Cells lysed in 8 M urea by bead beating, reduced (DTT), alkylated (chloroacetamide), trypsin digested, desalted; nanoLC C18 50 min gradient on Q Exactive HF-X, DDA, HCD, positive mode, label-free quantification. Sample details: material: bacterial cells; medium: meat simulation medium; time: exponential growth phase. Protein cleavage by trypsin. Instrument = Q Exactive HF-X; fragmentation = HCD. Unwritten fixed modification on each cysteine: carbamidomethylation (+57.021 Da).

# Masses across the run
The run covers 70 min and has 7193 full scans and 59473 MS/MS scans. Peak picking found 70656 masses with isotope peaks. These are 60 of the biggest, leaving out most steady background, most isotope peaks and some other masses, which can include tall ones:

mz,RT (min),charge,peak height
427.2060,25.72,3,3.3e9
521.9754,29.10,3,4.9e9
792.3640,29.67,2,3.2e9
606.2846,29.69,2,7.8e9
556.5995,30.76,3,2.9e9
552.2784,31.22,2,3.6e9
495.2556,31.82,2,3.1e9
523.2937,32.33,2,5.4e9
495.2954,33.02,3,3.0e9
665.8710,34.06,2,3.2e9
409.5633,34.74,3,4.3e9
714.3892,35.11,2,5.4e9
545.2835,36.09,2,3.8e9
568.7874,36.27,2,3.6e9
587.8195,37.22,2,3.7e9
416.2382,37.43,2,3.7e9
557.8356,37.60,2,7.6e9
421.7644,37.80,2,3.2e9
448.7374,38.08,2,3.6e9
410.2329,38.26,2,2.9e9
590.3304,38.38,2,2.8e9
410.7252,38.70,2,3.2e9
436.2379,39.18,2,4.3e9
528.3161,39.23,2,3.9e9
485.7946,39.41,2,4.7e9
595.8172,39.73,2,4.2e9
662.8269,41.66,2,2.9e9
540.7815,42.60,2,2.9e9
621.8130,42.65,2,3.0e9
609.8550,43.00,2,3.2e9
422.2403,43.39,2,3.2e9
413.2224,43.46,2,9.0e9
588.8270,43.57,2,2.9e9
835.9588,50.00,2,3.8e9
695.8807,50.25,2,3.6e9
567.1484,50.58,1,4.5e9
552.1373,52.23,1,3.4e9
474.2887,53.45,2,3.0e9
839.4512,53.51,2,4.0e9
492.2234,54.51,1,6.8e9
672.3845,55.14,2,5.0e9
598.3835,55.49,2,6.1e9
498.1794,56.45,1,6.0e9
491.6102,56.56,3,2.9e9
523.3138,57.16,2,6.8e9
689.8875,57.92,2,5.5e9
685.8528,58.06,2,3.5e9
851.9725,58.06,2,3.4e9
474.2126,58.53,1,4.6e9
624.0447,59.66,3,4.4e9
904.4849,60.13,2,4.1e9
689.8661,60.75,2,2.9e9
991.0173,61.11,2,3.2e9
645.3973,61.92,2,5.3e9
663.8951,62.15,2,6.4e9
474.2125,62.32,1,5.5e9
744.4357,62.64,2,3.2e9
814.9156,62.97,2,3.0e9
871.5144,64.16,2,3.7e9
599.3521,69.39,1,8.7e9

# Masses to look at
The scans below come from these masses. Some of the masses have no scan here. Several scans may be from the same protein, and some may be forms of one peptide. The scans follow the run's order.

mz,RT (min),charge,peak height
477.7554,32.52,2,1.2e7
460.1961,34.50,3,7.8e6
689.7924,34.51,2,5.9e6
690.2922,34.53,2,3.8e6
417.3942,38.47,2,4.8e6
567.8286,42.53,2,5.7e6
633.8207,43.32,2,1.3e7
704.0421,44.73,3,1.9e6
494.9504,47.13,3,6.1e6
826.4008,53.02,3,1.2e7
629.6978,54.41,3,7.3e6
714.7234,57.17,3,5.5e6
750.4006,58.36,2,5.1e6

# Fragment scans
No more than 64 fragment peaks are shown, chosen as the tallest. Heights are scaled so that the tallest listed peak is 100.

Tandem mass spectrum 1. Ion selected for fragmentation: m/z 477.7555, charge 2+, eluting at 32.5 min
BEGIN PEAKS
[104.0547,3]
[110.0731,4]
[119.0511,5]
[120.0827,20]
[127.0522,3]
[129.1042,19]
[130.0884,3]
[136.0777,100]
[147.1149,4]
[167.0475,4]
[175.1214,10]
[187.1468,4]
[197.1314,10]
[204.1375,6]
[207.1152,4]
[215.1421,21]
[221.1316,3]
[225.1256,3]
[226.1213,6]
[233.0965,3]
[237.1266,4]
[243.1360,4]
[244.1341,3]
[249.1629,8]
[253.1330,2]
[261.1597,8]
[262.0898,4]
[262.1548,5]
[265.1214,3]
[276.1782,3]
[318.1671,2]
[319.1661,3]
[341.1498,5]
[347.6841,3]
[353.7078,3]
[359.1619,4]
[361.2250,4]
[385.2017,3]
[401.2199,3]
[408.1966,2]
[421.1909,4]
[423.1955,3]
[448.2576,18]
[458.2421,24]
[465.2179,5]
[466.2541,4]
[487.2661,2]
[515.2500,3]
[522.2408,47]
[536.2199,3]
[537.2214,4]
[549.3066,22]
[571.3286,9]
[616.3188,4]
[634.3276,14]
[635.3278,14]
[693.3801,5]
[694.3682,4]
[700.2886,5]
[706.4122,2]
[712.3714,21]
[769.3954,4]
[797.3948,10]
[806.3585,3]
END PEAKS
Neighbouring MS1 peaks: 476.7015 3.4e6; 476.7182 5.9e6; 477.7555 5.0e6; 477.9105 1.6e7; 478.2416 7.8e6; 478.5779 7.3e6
Proposed peptide: ELYTSVSR - 0.99
Identified fragments:
imm(Y) 136.0777
y1 175.1214
a2 215.1421
b2-H2O 225.1256
b2 243.1360
y2 262.1548
y6-H2O²⁺ 347.6841
y3 361.2250
y4 448.2576
y5 549.3066
y6-H2O 694.3682
y6 712.3714
Likely also present: FKGETAYLGGM(ox)NK/3 at m/z 477.91, with y1 147.1149, y2 261.1597, y3 408.1966, y4 465.2179, y5 522.2408, b6 634.3276, y6 635.3278, b7 797.3948

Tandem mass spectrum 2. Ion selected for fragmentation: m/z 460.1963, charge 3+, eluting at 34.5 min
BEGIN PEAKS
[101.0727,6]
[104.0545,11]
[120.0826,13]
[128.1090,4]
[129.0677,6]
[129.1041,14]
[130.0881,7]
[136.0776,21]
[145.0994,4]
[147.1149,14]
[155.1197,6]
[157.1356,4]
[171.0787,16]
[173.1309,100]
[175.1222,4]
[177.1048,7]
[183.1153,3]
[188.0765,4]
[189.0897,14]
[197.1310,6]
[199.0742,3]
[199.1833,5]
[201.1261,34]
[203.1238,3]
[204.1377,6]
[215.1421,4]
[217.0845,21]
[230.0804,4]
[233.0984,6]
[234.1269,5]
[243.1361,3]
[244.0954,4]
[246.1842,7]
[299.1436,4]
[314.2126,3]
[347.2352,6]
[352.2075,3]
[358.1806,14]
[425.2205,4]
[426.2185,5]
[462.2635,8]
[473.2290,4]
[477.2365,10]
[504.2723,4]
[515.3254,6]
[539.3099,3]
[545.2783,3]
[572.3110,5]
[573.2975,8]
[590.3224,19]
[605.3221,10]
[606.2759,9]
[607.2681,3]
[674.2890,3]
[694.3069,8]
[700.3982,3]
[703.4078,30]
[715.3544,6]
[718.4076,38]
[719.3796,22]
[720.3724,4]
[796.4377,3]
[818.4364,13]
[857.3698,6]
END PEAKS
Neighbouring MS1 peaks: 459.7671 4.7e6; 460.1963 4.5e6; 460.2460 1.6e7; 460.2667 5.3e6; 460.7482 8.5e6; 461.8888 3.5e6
Proposed peptide: MENFYSCHYK - 0.90
Identified fragments:
imm(M) 104.0545
imm(F) 120.0826
y1-NH3 130.0881
imm(Y) 136.0776
y1 147.1149
a2 233.0984
y4 607.2681
y5 694.3069
y6 857.3698

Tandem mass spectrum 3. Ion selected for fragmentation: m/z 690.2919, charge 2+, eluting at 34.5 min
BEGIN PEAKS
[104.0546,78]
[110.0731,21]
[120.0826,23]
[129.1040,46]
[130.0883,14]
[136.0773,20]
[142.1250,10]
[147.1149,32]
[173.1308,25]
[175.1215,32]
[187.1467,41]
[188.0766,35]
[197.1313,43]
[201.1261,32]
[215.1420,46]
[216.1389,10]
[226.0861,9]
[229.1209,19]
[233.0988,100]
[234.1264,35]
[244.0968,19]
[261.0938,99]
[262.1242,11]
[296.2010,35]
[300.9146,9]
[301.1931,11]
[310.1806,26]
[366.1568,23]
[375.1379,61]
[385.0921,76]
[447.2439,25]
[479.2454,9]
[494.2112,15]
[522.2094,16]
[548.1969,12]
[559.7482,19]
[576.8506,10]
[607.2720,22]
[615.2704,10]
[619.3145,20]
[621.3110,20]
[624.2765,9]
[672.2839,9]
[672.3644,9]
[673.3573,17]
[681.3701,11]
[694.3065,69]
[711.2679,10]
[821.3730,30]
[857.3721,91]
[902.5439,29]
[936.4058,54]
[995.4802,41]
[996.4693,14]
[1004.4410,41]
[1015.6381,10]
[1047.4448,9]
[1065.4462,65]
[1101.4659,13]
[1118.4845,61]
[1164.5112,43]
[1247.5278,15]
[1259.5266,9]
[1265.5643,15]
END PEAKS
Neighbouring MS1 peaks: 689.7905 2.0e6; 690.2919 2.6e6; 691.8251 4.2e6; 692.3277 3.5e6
Proposed peptide: MENFYSCHYK selected as M+1 - 0.99
Identified fragments:
imm(M) 104.0546
imm(H) 110.0731
imm(F) 120.0826
y1-H2O 129.1040
y1-NH3 130.0883
imm(Y) 136.0773
y1 147.1149
int(EN-H2O) 226.0861
a2 233.0988
int(NF-CO) 234.1264
int(EN) 244.0968
b2 261.0938
int(NF) 262.1242
y2 310.1806
b3 375.1379
y3 447.2439
y7-NH3²⁺ 494.2112
b4 522.2094
int(YSCH) 548.1969
y8²⁺ 559.7482
y4 607.2720
y9-H2O²⁺ 615.2704
y5 694.3065
y6 857.3721
y7 1004.4410
y8-NH3 1101.4659
y8 1118.4845
y9 1247.5278

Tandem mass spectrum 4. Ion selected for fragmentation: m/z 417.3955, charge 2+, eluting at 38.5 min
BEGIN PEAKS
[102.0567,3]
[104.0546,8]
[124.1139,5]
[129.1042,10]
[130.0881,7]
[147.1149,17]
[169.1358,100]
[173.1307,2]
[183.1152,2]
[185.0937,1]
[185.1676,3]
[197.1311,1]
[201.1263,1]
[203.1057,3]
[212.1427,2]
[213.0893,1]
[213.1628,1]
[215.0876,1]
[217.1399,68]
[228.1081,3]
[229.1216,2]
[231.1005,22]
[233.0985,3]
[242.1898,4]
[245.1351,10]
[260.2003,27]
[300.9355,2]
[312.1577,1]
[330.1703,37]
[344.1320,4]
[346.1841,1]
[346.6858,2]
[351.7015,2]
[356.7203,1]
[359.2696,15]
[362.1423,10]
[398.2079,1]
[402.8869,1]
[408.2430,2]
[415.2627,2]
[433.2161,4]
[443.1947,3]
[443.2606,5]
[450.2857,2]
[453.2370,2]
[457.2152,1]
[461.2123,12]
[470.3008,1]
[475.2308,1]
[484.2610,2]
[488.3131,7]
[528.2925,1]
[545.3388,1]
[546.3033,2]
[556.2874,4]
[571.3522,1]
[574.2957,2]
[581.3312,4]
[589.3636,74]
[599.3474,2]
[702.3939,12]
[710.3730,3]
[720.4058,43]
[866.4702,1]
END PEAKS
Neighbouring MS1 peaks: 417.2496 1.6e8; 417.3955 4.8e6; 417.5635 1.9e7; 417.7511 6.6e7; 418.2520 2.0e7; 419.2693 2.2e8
Proposed peptide: none found

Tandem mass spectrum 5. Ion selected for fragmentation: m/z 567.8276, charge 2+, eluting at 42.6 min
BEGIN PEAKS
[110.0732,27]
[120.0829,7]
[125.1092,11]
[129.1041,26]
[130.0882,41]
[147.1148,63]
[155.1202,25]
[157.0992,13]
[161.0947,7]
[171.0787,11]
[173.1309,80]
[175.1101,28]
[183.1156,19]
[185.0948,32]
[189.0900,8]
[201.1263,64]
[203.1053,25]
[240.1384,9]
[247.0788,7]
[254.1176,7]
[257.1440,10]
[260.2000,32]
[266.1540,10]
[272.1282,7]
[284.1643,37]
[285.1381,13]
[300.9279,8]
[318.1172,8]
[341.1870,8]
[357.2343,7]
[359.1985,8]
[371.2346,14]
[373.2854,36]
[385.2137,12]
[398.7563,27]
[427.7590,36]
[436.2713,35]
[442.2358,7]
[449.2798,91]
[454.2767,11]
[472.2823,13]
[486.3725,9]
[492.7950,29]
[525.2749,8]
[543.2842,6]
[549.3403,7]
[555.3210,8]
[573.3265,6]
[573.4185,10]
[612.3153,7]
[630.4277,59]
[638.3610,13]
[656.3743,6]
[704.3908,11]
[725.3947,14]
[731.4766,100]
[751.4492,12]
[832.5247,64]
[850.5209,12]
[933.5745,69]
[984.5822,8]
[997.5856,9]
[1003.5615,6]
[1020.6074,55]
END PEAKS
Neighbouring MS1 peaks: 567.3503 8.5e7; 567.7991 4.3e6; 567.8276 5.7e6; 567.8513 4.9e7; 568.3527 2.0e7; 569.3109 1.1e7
Proposed peptide: HFVTYGLGLK - 0.90
Identified fragments:
imm(H) 110.0732
imm(F) 120.0829
y1-H2O 129.1041
y1-NH3 130.0882
y1 147.1148
a2 257.1440
y2 260.2000
b2 285.1381
y7 751.4492
y8 850.5209
y9 997.5856
Likely also present: LSTTTGSILIK/2 at m/z 567.35, with b2 201.1263, y3 373.2854, y4 486.3725, y6 630.4277, y7 731.4766, y8 832.5247, y9 933.5745, y10 1020.6074

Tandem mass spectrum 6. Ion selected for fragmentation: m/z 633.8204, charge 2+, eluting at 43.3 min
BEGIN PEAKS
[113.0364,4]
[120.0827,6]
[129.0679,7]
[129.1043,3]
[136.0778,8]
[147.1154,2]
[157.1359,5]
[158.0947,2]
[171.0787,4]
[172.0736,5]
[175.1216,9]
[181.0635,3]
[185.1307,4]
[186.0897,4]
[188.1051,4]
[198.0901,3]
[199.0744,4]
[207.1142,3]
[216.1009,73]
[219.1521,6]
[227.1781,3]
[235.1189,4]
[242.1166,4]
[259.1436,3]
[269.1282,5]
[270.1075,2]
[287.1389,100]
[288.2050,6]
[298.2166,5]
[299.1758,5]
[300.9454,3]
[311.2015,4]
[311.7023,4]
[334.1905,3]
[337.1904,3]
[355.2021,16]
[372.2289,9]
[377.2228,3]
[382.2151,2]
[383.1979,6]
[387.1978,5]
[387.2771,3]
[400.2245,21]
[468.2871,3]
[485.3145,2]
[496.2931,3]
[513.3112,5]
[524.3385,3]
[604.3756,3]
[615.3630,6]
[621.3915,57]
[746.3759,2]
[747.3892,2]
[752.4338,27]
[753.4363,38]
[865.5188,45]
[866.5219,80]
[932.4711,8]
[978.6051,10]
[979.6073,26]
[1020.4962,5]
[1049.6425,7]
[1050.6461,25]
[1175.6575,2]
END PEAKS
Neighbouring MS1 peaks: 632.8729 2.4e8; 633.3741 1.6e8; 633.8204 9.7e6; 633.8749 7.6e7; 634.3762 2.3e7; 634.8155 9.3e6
Proposed peptide: FVTNDEMAALR - 0.90
Identified fragments:
imm(F) 120.0827
y1-NH3 158.0947
y1 175.1216
a2 219.1521
y2 288.2050
y9 1020.4962

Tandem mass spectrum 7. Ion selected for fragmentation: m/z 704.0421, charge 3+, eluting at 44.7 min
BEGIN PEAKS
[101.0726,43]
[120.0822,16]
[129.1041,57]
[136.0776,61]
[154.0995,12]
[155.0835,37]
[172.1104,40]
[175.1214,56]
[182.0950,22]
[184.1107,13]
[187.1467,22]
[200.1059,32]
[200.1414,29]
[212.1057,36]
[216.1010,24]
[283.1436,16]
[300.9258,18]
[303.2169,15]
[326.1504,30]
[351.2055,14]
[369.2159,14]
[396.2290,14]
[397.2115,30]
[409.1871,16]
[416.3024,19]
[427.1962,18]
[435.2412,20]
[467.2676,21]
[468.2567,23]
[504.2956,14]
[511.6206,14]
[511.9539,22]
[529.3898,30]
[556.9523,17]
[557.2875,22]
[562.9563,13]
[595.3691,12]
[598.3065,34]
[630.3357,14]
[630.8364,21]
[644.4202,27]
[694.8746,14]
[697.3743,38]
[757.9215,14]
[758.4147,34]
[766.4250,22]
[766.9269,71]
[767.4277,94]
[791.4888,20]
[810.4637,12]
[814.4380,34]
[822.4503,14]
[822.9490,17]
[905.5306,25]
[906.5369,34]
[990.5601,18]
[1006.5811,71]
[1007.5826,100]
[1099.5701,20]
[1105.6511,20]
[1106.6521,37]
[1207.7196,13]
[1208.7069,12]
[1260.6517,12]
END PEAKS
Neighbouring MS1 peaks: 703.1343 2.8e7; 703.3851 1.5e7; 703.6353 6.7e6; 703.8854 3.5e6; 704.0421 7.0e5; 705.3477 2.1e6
Proposed peptide: KLDQSLEPTNSSLVYPYR - 0.90
Identified fragments:
imm(Q) 101.0726
imm(Y) 136.0776
y1 175.1214
y3 435.2412
b4-H2O 467.2676
b4-NH3 468.2567
y4 598.3065
y5 697.3743
y6 810.4637
b7 814.4380
Likely also present: QATIAKPTYSSQPNNTVTNFDILKR/4 at m/z 702.63, with b2 200.1059, y2 303.2169, y3 416.3024, y4 529.3898, y5 644.4202, y6 791.4888, y7 905.5306, y8 1006.5811, y9 1105.6511

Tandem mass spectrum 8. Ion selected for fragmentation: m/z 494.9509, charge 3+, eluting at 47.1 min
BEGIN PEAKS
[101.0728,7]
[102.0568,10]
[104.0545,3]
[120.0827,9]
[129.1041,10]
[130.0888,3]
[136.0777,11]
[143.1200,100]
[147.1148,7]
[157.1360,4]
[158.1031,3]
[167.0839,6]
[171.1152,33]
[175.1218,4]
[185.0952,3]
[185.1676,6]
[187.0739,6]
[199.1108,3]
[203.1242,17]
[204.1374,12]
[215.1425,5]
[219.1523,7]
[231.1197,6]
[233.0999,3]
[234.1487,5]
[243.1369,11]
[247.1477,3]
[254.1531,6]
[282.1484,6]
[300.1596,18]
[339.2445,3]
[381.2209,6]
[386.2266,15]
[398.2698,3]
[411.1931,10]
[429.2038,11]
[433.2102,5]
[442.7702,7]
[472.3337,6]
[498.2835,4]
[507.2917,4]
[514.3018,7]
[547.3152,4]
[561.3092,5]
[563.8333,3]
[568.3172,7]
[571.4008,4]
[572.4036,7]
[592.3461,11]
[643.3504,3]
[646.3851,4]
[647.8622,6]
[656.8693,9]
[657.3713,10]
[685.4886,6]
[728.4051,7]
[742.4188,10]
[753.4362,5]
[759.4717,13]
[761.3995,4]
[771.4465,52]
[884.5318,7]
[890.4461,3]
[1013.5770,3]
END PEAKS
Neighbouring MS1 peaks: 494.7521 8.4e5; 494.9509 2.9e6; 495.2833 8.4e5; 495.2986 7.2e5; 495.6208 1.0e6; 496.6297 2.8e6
Proposed peptide: GIEGLEIPLKNDGK - 0.99
Identified fragments:
imm(E) 102.0568
y1-H2O 129.1041
y1-NH3 130.0888
a2 143.1200
y1 147.1148
b2 171.1152
int(EG) 187.0739
y2 204.1374
int(IE-CO) 215.1425
int(IE) 243.1369
b3-H2O 282.1484
b3 300.1596
int(PLK) 339.2445
y7²⁺ 386.2266
int(EGLE) 429.2038
y4 433.2102
y8²⁺ 442.7702
y9-H2O²⁺ 498.2835
y9²⁺ 507.2917
y5 561.3092
y10²⁺ 563.8333
int(PLKND) 568.3172
y11²⁺ 592.3461
y12-H2O²⁺ 647.8622
y12²⁺ 656.8693
y6-NH3 657.3713
y7-H2O 753.4362
y7 771.4465
y8 884.5318
y9 1013.5770

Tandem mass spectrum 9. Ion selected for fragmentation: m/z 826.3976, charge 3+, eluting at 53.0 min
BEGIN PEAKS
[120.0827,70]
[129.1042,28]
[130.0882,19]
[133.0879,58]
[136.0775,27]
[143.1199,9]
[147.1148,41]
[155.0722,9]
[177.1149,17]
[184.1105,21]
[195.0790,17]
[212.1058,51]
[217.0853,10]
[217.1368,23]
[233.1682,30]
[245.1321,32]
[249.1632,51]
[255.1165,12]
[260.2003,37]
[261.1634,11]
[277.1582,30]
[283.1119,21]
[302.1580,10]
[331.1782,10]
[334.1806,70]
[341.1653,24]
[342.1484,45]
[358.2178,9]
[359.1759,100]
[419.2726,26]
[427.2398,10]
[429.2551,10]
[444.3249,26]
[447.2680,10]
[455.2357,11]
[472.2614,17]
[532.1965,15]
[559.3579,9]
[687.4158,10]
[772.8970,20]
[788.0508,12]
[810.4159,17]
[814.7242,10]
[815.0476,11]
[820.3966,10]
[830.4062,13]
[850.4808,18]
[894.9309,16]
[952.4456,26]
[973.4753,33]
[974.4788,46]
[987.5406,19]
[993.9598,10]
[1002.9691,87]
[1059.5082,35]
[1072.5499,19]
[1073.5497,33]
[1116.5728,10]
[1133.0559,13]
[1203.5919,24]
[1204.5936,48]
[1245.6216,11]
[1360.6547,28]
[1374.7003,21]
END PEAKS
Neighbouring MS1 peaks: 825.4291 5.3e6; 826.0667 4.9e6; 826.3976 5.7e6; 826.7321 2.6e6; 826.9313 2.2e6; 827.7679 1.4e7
Proposed peptide: NPFITDEDAIDEEHYQDALLK selected as M+1 - 0.99
Identified fragments:
imm(F) 120.0827
y1-H2O 129.1042
y1-NH3 130.0882
imm(Y) 136.0775
y1 147.1148
a2 184.1105
b2-NH3 195.0790
b2 212.1058
int(TD) 217.0853
int(PF-CO) 217.1368
int(FI-CO) 233.1682
int(PF) 245.1321
y2 260.2003
int(FI) 261.1634
a3 331.1782
b3-H2O 341.1653
b3-NH3 342.1484
int(PFI) 358.2178
b3 359.1759
y4 444.3249
b4-NH3 455.2357
b4 472.2614
y5 559.3579
y6 687.4158
y13²⁺ 772.8970
y20³⁺ 788.0508
prec-NH3³⁺ 820.3966
y14²⁺ 830.4062
y7 850.4808
y15²⁺ 894.9309
y16²⁺ 952.4456
y8 987.5406
y17-H2O²⁺ 993.9598
y17²⁺ 1002.9691
y18²⁺ 1059.5082
y9 1116.5728
y19²⁺ 1133.0559
y10 1245.6216
y11 1360.6547

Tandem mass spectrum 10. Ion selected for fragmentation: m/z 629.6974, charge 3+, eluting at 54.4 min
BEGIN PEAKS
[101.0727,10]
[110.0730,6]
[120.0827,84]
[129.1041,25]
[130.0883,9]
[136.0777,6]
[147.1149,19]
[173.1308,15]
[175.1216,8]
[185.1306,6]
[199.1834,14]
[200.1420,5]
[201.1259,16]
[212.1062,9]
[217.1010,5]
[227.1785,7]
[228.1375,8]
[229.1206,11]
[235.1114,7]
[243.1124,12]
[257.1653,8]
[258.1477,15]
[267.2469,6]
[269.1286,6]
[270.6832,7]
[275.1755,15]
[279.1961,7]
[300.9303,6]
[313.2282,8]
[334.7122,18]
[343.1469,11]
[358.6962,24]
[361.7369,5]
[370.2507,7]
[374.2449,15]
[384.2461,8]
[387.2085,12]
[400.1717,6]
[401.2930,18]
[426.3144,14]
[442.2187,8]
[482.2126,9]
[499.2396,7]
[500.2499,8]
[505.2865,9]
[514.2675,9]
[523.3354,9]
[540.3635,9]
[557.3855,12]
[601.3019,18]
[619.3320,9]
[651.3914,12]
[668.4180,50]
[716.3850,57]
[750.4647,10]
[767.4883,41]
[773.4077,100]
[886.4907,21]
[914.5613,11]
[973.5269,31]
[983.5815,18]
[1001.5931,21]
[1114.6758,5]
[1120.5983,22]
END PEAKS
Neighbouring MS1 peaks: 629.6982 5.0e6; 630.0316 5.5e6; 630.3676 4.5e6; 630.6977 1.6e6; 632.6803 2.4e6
Proposed peptide: KALLNQVFSLGPNMVQK - 0.99
Identified fragments:
imm(Q) 101.0727
imm(F) 120.0827
y1-H2O 129.1041
y1-NH3 130.0883
y1 147.1149
int(SL-CO) 173.1308
int(AL) 185.1306
int(LL-CO) 199.1834
b2 200.1420
int(SL) 201.1259
int(PN) 212.1062
int(FS-H2O) 217.1010
int(LL) 227.1785
int(LN) 228.1375
int(FS) 235.1114
int(NQ) 243.1124
y2-H2O 257.1653
y2-NH3 258.1477
int(GPN) 269.1286
b5²⁺ 270.6832
y2 275.1755
b3 313.2282
b6²⁺ 334.7122
int(PNM) 343.1469
y6²⁺ 358.6962
y3 374.2449
b7²⁺ 384.2461
y7²⁺ 387.2085
int(GPNM) 400.1717
b4 426.3144
int(PNMV) 442.2187
y4 505.2865
b5-NH3 523.3354
b5 540.3635
y5 619.3320
b6-NH3 651.3914
b6 668.4180
y6 716.3850
b7-NH3 750.4647
b7 767.4883
y7 773.4077
y8 886.4907
b8 914.5613
y9 973.5269
b9-H2O 983.5815
b9 1001.5931
b10 1114.6758
y10 1120.5983

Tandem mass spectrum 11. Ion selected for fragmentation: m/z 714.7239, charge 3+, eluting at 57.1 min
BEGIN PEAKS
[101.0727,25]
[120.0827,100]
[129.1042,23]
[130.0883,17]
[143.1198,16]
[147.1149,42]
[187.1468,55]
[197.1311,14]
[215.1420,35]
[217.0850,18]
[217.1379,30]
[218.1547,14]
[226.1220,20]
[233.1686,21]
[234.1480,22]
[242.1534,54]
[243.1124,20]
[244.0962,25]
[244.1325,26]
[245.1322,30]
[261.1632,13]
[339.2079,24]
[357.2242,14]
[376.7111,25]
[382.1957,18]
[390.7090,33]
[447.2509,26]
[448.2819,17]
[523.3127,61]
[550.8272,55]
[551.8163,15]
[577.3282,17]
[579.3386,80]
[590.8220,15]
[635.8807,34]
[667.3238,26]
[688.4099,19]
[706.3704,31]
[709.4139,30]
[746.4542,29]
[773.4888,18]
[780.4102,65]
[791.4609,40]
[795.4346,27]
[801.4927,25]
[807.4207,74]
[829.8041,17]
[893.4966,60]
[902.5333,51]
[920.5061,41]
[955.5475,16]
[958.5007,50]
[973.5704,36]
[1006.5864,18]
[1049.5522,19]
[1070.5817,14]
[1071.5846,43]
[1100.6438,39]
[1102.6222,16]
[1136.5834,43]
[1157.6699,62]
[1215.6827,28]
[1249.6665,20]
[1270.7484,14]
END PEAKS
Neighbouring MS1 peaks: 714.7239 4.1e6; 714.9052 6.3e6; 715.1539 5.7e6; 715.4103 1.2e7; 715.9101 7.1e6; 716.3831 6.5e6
Proposed peptide: SLHSQNILLSELTEETLSK - 0.50; or SLHSQNLLLSELTEETLSK - 0.50
Leucine and isoleucine cannot be told apart here.
Identified fragments for the first candidate:
imm(Q) 101.0727
y1-H2O 129.1042
y1-NH3 130.0883
y1 147.1149
y2 234.1480
b7-NH3²⁺ 382.1957
b7²⁺ 390.7090
b8²⁺ 447.2509
y4 448.2819
y5 577.3282
b6 667.3238
y6 706.3704
b7 780.4102
y7 807.4207
b8 893.4966
y8 920.5061
b9 1006.5864
y9 1049.5522
prec²⁺ 1071.5846
y10 1136.5834
y11 1249.6665
Likely also present: TLNQAEALESILK/2 at m/z 715.41, with b2 215.1420, y7 773.4888, y8 902.5333, y9 973.5704, y11 1215.6827

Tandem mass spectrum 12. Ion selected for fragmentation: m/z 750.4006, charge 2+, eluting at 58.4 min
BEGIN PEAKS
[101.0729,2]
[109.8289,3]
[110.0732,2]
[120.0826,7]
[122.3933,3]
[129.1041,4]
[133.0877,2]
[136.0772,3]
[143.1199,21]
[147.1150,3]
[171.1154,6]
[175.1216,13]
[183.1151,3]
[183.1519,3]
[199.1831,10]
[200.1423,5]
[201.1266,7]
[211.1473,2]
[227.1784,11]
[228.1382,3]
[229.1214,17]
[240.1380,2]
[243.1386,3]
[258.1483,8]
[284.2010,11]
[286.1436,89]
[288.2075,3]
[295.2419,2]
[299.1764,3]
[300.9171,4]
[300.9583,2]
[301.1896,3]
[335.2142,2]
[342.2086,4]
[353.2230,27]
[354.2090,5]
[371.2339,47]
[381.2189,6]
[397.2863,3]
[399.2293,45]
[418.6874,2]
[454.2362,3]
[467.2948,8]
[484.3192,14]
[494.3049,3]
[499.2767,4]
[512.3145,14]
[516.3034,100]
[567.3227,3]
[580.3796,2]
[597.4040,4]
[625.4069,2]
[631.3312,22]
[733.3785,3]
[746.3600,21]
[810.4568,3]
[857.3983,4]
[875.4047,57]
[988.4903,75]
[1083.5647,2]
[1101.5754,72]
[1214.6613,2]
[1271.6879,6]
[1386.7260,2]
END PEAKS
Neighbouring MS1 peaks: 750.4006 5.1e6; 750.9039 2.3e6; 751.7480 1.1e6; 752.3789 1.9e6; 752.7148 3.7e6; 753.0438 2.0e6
Proposed peptide: LDGILLEDDPMLR - 0.99
Identified fragments:
int(GI-CO) 143.1199
int(GI) 171.1154
y1 175.1216
int(IL-CO) 199.1831
a2 201.1266
int(IL) 227.1784
b2 229.1214
int(LE) 243.1386
a3 258.1483
int(GIL) 284.2010
b3 286.1436
y2 288.2075
a4 371.2339
b4-H2O 381.2189
int(GILL) 397.2863
b4 399.2293
a5 484.3192
b5-H2O 494.3049
y4-NH3 499.2767
b5 512.3145
y4 516.3034
a6 597.4040
b6 625.4069
y5 631.3312
y6 746.3600
y7-H2O 857.3983
y7 875.4047
y8 988.4903
y9-H2O 1083.5647
y9 1101.5754
y10 1214.6613
y11 1271.6879

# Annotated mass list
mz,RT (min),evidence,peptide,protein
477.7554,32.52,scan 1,ELYTSVSR,addB
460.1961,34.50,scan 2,MENFYSCHYK,addB
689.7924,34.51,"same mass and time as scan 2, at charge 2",MENFYSCHYK,addB
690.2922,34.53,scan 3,MENFYSCHYK selected as M+1,addB
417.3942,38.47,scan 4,unknown,-
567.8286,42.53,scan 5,HFVTYGLGLK,addB
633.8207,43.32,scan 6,FVTNDEMAALR,addB
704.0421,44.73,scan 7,KLDQSLEPTNSSLVYPYR,addB
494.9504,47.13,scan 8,GIEGLEIPLKNDGK,addB
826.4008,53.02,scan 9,NPFITDEDAIDEEHYQDALLK selected as M+1,addB
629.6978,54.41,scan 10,KALLNQVFSLGPNMVQK,cydD
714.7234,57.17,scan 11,SLHSQNILLSELTEETLSK (I or L uncertain),addB
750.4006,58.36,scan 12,LDGILLEDDPMLR,addB

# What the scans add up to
- Scans 1, 2, 3, 5, 6, 7, 8, 9, 11 and 12: 9 peptides of ATP-dependent helicase/deoxyribonuclease subunit B (addB, A0A7Z8G3S2). These scans cover residues 822-849, 875-893, 961-974, 1051-1071, 1075-1105 and 1117-1127 of its 1204 residues.